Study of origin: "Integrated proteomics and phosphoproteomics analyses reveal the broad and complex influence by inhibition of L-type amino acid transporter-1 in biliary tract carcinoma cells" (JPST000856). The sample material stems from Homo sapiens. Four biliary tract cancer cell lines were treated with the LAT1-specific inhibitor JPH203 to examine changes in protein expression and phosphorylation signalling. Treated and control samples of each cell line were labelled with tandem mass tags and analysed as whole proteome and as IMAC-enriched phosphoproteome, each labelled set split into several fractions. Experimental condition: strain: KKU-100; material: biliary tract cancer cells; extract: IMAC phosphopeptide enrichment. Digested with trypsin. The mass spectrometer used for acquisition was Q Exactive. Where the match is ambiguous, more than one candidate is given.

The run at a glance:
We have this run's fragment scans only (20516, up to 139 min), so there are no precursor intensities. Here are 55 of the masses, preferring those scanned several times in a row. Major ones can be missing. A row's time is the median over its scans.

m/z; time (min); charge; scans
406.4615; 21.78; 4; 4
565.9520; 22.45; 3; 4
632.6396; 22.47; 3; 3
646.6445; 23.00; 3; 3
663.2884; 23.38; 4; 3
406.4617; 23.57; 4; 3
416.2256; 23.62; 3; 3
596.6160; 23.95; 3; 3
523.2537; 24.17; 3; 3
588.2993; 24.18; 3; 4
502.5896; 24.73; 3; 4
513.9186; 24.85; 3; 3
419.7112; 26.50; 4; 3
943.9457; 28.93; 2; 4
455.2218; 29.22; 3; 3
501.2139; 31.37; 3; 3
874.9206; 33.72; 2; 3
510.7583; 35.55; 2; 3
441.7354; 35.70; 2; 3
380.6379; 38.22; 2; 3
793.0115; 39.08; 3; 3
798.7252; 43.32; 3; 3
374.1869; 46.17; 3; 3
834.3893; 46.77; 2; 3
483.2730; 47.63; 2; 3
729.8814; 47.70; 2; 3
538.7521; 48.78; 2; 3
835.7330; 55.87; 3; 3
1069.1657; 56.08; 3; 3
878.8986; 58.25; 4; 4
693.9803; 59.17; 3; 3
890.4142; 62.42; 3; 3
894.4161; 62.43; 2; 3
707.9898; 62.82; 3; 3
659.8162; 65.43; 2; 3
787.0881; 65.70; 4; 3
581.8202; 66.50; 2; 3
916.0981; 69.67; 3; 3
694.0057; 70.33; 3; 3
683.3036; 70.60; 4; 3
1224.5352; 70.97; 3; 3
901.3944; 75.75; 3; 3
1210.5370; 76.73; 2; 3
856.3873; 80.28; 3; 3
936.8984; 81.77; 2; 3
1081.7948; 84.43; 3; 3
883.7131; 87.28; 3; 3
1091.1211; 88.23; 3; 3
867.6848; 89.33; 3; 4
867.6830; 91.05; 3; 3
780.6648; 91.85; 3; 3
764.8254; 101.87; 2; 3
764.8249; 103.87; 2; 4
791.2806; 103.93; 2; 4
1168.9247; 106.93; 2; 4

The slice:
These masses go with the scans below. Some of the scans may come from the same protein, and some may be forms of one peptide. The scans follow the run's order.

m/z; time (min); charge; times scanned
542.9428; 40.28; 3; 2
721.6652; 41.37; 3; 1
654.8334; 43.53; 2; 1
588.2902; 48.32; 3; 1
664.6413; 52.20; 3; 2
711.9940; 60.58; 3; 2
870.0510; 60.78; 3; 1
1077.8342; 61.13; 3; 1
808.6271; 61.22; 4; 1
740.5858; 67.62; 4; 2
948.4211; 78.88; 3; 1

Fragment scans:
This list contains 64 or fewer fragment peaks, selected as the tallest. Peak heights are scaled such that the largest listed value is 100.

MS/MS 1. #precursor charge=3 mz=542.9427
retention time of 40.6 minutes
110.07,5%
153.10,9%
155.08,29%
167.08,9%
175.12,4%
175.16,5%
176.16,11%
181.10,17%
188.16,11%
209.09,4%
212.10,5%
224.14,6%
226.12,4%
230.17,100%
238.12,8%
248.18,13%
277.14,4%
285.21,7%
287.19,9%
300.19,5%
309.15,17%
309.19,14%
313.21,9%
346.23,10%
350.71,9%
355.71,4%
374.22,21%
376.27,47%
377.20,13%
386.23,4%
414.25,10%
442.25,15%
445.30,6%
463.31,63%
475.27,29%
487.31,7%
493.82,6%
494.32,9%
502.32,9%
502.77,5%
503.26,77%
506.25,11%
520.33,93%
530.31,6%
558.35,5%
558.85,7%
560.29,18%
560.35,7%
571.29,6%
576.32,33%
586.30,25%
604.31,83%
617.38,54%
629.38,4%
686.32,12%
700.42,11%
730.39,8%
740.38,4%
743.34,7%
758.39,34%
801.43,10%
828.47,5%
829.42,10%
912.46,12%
Identified fragments:
ion	m/z
y1 +K[TMT6plex]	376.27
y2 +S	463.31
y3 +G	520.33
y4 +P	617.38
y4^2+	309.19
b1 +[TMT6plex]-G	287.19
b2 +S	374.22
b3 +E	503.26
b4 +T	604.31
b6 +PG	758.39
b7 +A	829.42
y2-H2O	445.30
y3-H2O	502.32
y4-H2O^2+	300.19
y5-H3PO4	700.42
y5-H3PO4^2+	350.71
y6-H3PO4^2+	386.23
y7-H3PO4	828.47
b4-H2O	586.30
b6-H2O	740.38
b8-H3PO4	912.46
a2	346.23
a3	475.27
a4	576.32
a6	730.39
a7	801.43
int PG	155.08
int PGA	226.12
intact tag	230.17
Call: [TMT6plex]-GSETPGAT[Phospho]PGSK[TMT6plex]
Confidence: near certain, 99%
Protein: Splicing factor 3B subunit 1 (SF3B1, O75533)

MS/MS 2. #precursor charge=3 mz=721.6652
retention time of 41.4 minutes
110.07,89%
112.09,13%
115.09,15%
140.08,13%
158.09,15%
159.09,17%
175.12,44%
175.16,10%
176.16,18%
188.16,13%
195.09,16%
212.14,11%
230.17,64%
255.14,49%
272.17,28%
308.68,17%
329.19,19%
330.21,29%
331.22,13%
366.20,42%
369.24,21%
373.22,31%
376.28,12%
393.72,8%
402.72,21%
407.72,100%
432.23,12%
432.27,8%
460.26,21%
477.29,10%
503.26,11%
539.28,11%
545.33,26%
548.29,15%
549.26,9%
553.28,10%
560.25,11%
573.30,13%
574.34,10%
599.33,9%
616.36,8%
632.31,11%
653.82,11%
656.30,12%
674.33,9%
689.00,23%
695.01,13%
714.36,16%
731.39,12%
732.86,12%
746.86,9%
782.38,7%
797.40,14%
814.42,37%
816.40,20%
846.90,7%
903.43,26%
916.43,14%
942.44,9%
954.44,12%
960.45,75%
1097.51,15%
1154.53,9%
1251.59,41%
Identified fragments:
ion	m/z
y1 +R	175.12
y2 +P	272.17
y3 +T	373.22
y5 +AE	573.30
y7 +GW	816.40
y8 +S	903.43
y9 +G	960.45
y10 +H	1097.51
y10^2+	549.26
y11 +G	1154.53
y12 +P	1251.59
b1 +[TMT6plex]-T	331.22
b2 +E	460.26
b3 +R	616.36
b3^2+	308.68
b4 +D	731.39
b4^2+	366.20
y1-NH3	158.09
y2-NH3	255.14
y9-H2O	942.44
b3-NH3	599.33
b4-NH3	714.36
b5-H3PO4	814.42
b5-H3PO4^2+	407.72
b8-H3PO4^2+	553.28
b11-H3PO4^2+	653.82
b12-H3PO4^2+	746.86
b13-H3PO4^2+	782.38
b14-H3PO4^2+	846.90
a2	432.27
precursor-H3PO4^3+	689.00
int GH	195.09
Imm-H	110.07
Imm-R-NH3	112.09
Imm-W	159.09
intact tag	230.17
Call: [TMT6plex]-TERDT[Phospho]PGHGSGWAETPR
Confidence: near certain, 99%
Protein: Splicing factor 3B subunit 1 (SF3B1, O75533)

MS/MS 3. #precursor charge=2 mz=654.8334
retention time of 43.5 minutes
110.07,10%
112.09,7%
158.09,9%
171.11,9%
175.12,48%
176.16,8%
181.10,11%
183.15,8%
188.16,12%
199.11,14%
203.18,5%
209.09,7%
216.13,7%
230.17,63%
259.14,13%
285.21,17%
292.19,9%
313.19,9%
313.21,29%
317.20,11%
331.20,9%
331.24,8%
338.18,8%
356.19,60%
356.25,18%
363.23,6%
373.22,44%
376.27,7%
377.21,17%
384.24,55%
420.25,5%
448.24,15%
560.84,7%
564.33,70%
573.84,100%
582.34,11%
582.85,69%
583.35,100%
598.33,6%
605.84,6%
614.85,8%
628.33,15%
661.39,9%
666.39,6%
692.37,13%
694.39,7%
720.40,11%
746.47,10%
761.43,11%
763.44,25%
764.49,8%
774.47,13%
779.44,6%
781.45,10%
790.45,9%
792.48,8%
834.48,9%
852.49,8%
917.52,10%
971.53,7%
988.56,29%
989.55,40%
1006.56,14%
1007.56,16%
Identified fragments:
ion	m/z
y1 +R	175.12
y3 +PT	373.22
y5 +PI	583.35
b1 +[TMT6plex]-M[Oxidation]	377.21
b2 +A	448.24
y1-NH3	158.09
y2-NH3	259.14
y3-NH3	356.19
y6-H3PO4	666.39
y7-H3PO4	763.44
y8-H3PO4	834.48
b2-CH4SO	384.24
b4-H3PO4	628.33
a2	420.25
precursor-H3PO4^2+	605.84
Imm-R-NH3	112.09
intact tag	230.17
Call: [TMT6plex]-M[Oxidation]APT[Phospho]PIPTR
Confidence: near certain, 99%
Protein: Drebrin (DBN1, Q16643)

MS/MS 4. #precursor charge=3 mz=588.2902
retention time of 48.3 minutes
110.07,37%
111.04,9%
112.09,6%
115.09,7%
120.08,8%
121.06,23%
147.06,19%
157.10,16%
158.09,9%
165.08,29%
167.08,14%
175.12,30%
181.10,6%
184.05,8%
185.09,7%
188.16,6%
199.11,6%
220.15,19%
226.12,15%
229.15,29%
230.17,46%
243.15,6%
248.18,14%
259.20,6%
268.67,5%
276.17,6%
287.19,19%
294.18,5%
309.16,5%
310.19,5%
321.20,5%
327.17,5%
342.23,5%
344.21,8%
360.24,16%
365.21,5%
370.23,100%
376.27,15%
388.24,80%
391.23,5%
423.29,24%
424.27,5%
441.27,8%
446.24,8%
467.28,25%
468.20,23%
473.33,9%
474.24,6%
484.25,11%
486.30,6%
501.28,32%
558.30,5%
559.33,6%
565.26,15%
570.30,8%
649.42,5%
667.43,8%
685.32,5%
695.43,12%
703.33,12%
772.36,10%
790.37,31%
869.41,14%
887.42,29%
Identified fragments:
ion	m/z
y1 +R	175.12
y2 +T	276.17
y4 +PQ	501.28
y6 +DS	703.33
y7 +S	790.37
y8 +P	887.42
b1 +[TMT6plex]-G	287.19
b2 +T	388.24
b5 +PPL	695.43
y1-NH3	158.09
y4-NH3	484.25
y5-H2O	570.30
y6-H2O	685.32
y7-H2O	772.36
y8-H2O	869.41
b2-H2O	370.23
b3-H2O	467.28
a1	259.20
a2	360.24
a5	667.43
int PS-CO	157.10
int PS-H2O	167.08
int TP-H2O	181.10
int PS	185.09
int TP	199.11
int PQ	226.12
int PQT-H2O	309.16
int PQT	327.17
Imm-R-NH3	112.09
intact tag	230.17
Call: [TMT6plex]-GTPPLT[Phospho]PSDSPQTR
Confidence: very likely, 95%
Protein: Zinc finger CCHC domain-containing protein 8 (ZCCHC8, Q6NZY4)

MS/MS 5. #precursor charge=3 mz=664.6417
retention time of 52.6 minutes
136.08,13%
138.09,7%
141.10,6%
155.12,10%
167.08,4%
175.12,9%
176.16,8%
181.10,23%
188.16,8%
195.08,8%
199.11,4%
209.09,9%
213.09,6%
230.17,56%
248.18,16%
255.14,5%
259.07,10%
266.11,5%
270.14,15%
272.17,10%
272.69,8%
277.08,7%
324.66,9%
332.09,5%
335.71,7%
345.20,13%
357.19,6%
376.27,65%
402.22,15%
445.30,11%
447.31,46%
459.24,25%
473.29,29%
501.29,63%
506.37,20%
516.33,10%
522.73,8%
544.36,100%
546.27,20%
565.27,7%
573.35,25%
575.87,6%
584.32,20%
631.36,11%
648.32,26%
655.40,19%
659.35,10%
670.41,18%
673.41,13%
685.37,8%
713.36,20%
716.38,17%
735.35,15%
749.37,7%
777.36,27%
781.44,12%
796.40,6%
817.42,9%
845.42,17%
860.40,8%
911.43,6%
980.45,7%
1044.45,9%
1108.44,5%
Identified fragments:
ion	m/z
y1 +K[TMT6plex]	376.27
b3 +[TMT6plex]-GGD	459.24
b4 +S	546.27
b5 +I	659.35
b6 +G	716.38
b7 +E	845.42
y2-H3PO4	445.30
y3-H3PO4	516.33
y4-H3PO4	573.35
y5-H3PO4	670.41
y5-H3PO4^2+	335.71
a5	631.36
a7	817.42
intact tag	230.17
Call: [TMT6plex]-GGDSIGET[Phospho]PTPGAS[Phospho]K[TMT6plex]
Confidence: toss-up, 55%
Other contenders: [TMT6plex]-GGDSIGETPT[Phospho]PGAS[Phospho]K[TMT6plex] [toss-up, 45%]
Too few site-determining ions to place the modification firmly.
Protein: Splicing factor 3B subunit 1 (SF3B1, O75533)

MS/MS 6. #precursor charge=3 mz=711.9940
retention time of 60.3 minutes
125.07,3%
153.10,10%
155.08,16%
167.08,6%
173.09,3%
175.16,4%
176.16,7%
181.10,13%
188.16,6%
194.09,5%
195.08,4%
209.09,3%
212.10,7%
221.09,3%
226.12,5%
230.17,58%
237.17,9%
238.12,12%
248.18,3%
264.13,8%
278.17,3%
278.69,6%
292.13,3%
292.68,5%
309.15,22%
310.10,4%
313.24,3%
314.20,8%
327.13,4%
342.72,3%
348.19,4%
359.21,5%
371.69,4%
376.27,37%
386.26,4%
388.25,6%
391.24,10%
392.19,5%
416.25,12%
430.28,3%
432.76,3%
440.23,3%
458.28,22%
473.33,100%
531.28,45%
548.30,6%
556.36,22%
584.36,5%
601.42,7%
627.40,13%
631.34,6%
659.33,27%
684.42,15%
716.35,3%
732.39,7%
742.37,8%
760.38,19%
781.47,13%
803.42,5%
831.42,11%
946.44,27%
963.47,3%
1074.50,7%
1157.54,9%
Identified fragments:
ion	m/z
y1 +K[TMT6plex]	376.27
y2 +P	473.33
y2^2+	237.17
y6^2+	440.23
b1 +[TMT6plex]-W	416.25
b2 +D	531.28
b3 +Q	659.33
b4 +T	760.38
b5 +A	831.42
b6 +D	946.44
b7 +Q	1074.50
y3-H3PO4	556.36
y3-H3PO4^2+	278.69
y4-H3PO4	627.40
y4-H3PO4^2+	314.20
y5-H3PO4	684.42
y5-H3PO4^2+	342.72
y6-H3PO4	781.47
y6-H3PO4^2+	391.24
b4-H2O	742.37
b8-H3PO4	1157.54
a1	388.25
a3	631.34
a4	732.39
a5	803.42
int PG	155.08
int TA	173.09
int PGA	226.12
intact tag	230.17
Call: [TMT6plex]-WDQTADQT[Phospho]PGAT[Phospho]PK[TMT6plex]
Confidence: near certain, 99%
Protein: Splicing factor 3B subunit 1 (SF3B1, O75533)

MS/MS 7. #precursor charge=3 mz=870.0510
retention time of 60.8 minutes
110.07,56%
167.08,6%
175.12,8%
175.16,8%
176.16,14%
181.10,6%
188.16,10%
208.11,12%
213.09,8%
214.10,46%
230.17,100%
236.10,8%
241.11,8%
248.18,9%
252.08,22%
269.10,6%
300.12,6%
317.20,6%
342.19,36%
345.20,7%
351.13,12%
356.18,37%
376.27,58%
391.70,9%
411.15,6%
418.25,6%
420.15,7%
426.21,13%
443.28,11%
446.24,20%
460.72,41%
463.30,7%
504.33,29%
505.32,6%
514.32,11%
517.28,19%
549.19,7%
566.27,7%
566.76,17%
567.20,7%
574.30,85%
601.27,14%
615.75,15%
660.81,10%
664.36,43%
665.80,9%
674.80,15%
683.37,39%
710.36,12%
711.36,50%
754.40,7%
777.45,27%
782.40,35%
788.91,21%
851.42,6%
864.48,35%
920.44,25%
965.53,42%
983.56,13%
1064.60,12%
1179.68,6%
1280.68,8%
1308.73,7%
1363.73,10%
Identified fragments:
ion	m/z
y1 +K[TMT6plex]	376.27
y2 +Q	504.33
y3 +C[Carbamidomethyl]	664.36
y4 +L	777.45
y5 +S	864.48
y6 +T	965.53
y7 +V	1064.60
y9 +SE	1280.68
b1 +[TMT6plex]-S	317.20
b2 +E	446.24
b3 +A	517.28
b4 +G	574.30
b5 +H	711.36
b5^2+	356.18
b6 +A	782.40
b6^2+	391.70
b7-H3PO4	851.42
b7-H3PO4^2+	426.21
b10-H3PO4^2+	615.75
a2	418.25
a5	683.37
a6	754.40
int PD	213.09
int PDS	300.12
Imm-H	110.07
intact tag	230.17
Call: [TMT6plex]-SEAGHAS[Phospho]S[Phospho]PDSEVTSLC[Carbamidomethyl]QK[TMT6plex]
Confidence: near certain, 99%
Protein: Zinc finger CCHC domain-containing protein 8 (ZCCHC8, Q6NZY4)

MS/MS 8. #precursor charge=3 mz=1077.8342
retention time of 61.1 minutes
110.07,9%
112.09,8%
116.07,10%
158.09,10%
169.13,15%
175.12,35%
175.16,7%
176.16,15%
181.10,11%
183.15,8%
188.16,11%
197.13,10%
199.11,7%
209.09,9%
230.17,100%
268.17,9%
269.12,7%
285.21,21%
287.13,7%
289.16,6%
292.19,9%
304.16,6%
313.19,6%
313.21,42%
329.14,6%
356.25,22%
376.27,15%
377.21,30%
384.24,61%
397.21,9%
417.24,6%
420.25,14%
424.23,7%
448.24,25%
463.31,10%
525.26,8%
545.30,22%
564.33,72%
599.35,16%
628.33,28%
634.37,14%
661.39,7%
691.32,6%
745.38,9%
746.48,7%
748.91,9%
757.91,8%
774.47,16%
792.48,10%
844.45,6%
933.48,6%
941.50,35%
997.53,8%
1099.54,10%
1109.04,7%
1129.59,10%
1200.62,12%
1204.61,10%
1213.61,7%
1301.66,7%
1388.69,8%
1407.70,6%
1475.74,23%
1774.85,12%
Compared with scan 3, this peptide measures about 1922.83 Da heavier. Shared peaks include that scan's b1, b2 and y1.
Identified fragments:
ion	m/z
y1 +R	175.12
y2 +E	304.16
y3 +I	417.24
y6 +AEQ	745.38
y7 +V	844.45
y8 +P	941.50
y10 +ST	1129.59
y11 +A	1200.62
y12 +T	1301.66
y13 +S	1388.69
y14 +S	1475.74
y17 +PSD	1774.85
b1 +[TMT6plex]-M[Oxidation]	377.21
b2 +A	448.24
b3 +P	545.30
y1-NH3	158.09
y2-NH3	287.13
y21-H3PO4^2+	1099.54
y23-H3PO4^2+	1204.61
b2-CH4SO	384.24
b4-H3PO4	628.33
a2	420.25
int PVA	268.17
int AEQ	329.14
int PVAE	397.21
int PVAEQ	525.26
Imm-R-NH3	112.09
intact tag	230.17
Call: [TMT6plex]-M[Oxidation]APT[Phospho]PIPTRS[Phospho]PSDSSTASTPVAEQIER
Confidence: very likely, 85%
Other contenders: [TMT6plex]-M[Oxidation]APT[Phospho]PIPT[Phospho]RSPSDSSTASTPVAEQIER [long shot, 10%]
Too few site-determining ions to place the modification firmly.
Protein: Drebrin (DBN1, Q16643)

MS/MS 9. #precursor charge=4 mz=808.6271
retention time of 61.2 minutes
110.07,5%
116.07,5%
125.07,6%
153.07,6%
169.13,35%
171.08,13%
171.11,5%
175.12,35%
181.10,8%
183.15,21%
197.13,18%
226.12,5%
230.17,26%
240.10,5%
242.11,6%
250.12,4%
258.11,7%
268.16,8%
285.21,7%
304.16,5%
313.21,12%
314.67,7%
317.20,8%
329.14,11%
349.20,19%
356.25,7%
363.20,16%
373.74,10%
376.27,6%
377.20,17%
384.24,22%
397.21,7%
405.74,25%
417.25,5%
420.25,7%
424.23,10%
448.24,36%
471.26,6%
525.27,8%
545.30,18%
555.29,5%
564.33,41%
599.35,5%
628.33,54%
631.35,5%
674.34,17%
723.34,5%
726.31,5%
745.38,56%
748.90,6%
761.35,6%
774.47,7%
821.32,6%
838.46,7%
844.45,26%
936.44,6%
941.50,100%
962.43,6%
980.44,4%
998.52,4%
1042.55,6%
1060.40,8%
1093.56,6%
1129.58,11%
Identified fragments:
ion	m/z
y1 +R	175.12
y2 +E	304.16
y3 +I	417.25
y5 +EQ	674.34
y6 +A	745.38
y7 +V	844.45
y8 +P	941.50
y8^2+	471.26
y9 +T	1042.55
y10 +S	1129.58
b1 +[TMT6plex]-M[Oxidation]	377.20
b2 +A	448.24
b4 +PT[Phospho]	726.31
b6 +PI	936.44
b2-CH4SO	384.24
b4-H3PO4	628.33
b6-H3PO4	838.46
a2	420.25
int PV-CO	169.13
int VA	171.11
int PV	197.13
int EQ-H2O	240.10
int EQ	258.11
int PVA	268.16
int AEQ	329.14
int PVAE	397.21
int PVAEQ	525.27
intact tag	230.17
Call: [TMT6plex]-M[Oxidation]APT[Phospho]PIPTRS[Phospho]PSDSSTASTPVAEQIER
Confidence: toss-up, 40%
Other contenders: [TMT6plex]-M[Oxidation]APT[Phospho]PIPTRSPSDS[Phospho]STASTPVAEQIER [long shot, 10%]; [TMT6plex]-M[Oxidation]APT[Phospho]PIPTRSPS[Phospho]DSSTASTPVAEQIER [long shot, 10%]; [TMT6plex]-M[Oxidation]APT[Phospho]PIPTRSPSDSS[Phospho]TASTPVAEQIER [long shot, 10%]; something else [long shot, 30%]
Too few site-determining ions to place the modification firmly.
Protein: Drebrin (DBN1, Q16643), if the peptide is right

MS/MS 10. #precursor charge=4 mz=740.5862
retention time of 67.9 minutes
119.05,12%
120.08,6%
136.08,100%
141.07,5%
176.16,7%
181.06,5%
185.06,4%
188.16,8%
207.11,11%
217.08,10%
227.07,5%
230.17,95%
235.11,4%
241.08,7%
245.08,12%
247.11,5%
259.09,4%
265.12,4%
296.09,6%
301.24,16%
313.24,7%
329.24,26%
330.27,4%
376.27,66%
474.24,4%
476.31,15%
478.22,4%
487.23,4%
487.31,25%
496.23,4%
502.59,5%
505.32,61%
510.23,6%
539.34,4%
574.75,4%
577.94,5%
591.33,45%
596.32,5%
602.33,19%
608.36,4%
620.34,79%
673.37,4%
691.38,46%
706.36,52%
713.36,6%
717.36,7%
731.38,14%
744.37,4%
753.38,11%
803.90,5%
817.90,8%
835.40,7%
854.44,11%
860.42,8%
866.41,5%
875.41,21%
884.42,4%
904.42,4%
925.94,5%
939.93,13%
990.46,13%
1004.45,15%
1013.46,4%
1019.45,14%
Identified fragments:
ion	m/z
y1 +K[TMT6plex]	376.27
y2 +E	505.32
y3 +D	620.34
y4 +A	691.38
y5 +Y	854.44
b1 +[TMT6plex]-V	329.24
b2 +F	476.31
b3 +D	591.33
b4 +D	706.36
b5 +E	835.40
y2-H2O	487.31
y3-H2O	602.33
y4-H2O	673.37
b6-H3PO4	904.42
b7-H3PO4	1019.45
b9-H3PO4^2+	753.38
b10-H3PO4^2+	817.90
b11-H3PO4^2+	875.41
b12-H3PO4^2+	939.93
b13-H3PO4^2+	1004.45
a1	301.24
int YA-CO	207.11
int DE-CO	217.08
int DE-H2O	227.07
int YA	235.11
int EE-H2O	241.08
int DE	245.08
int EE	259.09
int DEK[TMT6plex]E	731.38
Imm-F	120.08
Imm-Y	136.08
intact tag	230.17
Call: [TMT6plex]-VFDDES[Phospho]DEK[TMT6plex]EDEEYADEK[TMT6plex]
Confidence: near certain, 99%
Protein: 17S U2 SnRNP complex component HTATSF1 (HTATSF1, O43719)

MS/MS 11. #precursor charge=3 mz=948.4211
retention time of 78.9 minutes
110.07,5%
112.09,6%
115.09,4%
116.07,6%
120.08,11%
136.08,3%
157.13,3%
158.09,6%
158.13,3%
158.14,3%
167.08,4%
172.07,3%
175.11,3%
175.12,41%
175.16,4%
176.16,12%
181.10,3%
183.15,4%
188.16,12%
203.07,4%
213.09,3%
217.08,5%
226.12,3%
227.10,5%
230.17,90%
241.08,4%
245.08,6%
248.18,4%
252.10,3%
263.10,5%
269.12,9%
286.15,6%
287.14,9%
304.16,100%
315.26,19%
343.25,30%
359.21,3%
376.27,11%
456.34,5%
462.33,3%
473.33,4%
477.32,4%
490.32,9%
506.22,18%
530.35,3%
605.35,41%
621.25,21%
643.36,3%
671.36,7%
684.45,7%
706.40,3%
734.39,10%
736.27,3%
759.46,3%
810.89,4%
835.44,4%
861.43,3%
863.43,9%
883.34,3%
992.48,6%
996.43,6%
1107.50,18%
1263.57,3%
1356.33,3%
Identified fragments:
ion	m/z
y1 +R	175.12
y2 +E	304.16
y4 +SD	506.22
y5 +D	621.25
y6 +D	736.27
y7 +F	883.34
y8 +L	996.43
b1 +[TMT6plex]-L	343.25
b2 +F	490.32
b3 +D	605.35
b4 +E	734.39
b5 +E	863.43
b6 +E	992.48
b7 +D	1107.50
y1-NH3	158.09
y2-H2O	286.15
y2-NH3	287.14
b9-H3PO4	1263.57
a1	315.26
a2	462.33
a4	706.40
a5	835.44
int DS	203.07
int DE-CO	217.08
int DE	245.08
int FD	263.10
Imm-R-NH3	112.09
Imm-F	120.08
intact tag	230.17
Call: [TMT6plex]-LFDEEEDSS[Phospho]EK[TMT6plex]LFDDSDER
Confidence: toss-up, 50%
Other contenders: [TMT6plex]-LFDEEEDS[Phospho]SEK[TMT6plex]LFDDSDER [toss-up, 45%]
Too few site-determining ions to place the modification firmly.
Protein: 17S U2 SnRNP complex component HTATSF1 (HTATSF1, O43719)

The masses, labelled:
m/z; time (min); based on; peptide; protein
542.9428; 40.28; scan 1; [TMT6plex]-GSETPGAT[Phospho]PGSK[TMT6plex]; SF3B1
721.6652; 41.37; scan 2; [TMT6plex]-TERDT[Phospho]PGHGSGWAETPR; SF3B1
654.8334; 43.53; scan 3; [TMT6plex]-M[Oxidation]APT[Phospho]PIPTR; DBN1
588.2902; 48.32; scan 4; [TMT6plex]-GTPPLT[Phospho]PSDSPQTR; ZCCHC8
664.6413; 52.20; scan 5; [TMT6plex]-GGDSIGET[Phospho]PTPGAS[Phospho]K[TMT6plex] (site uncertain); SF3B1
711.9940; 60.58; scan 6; [TMT6plex]-WDQTADQT[Phospho]PGAT[Phospho]PK[TMT6plex]; SF3B1
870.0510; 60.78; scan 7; [TMT6plex]-SEAGHAS[Phospho]S[Phospho]PDSEVTSLC[Carbamidomethyl]QK[TMT6plex]; ZCCHC8
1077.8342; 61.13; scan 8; [TMT6plex]-M[Oxidation]APT[Phospho]PIPTRS[Phospho]PSDSSTASTPVAEQIER (site uncertain); DBN1
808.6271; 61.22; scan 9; [TMT6plex]-M[Oxidation]APT[Phospho]PIPTRS[Phospho]PSDSSTASTPVAEQIER (only a guess); DBN1, if the peptide is right
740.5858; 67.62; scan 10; [TMT6plex]-VFDDES[Phospho]DEK[TMT6plex]EDEEYADEK[TMT6plex]; HTATSF1
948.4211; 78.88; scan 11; [TMT6plex]-LFDEEEDSS[Phospho]EK[TMT6plex]LFDDSDER (site uncertain); HTATSF1

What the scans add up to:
- Scans 1, 2, 5 and 6: 4 peptides of Splicing factor 3B subunit 1 (SF3B1, O75533). These scans cover residues 200-213, 241-252, 299-315 and 319-333 of its 1304 residues.
- Scans 3 and 8: 2 peptides of Drebrin (DBN1, Q16643). These scans cover residues 328-354 of its 649 residues. Scan 9 may belong here too.
- Scans 4 and 7: 2 peptides of Zinc finger CCHC domain-containing protein 8 (ZCCHC8, Q6NZY4). These scans cover residues 491-504 and 591-609 of its 707 residues.
- Scans 10 and 11: 2 peptides of 17S U2 SnRNP complex component HTATSF1 (HTATSF1, O43719). These scans cover residues 637-654 and 706-724 of its 755 residues.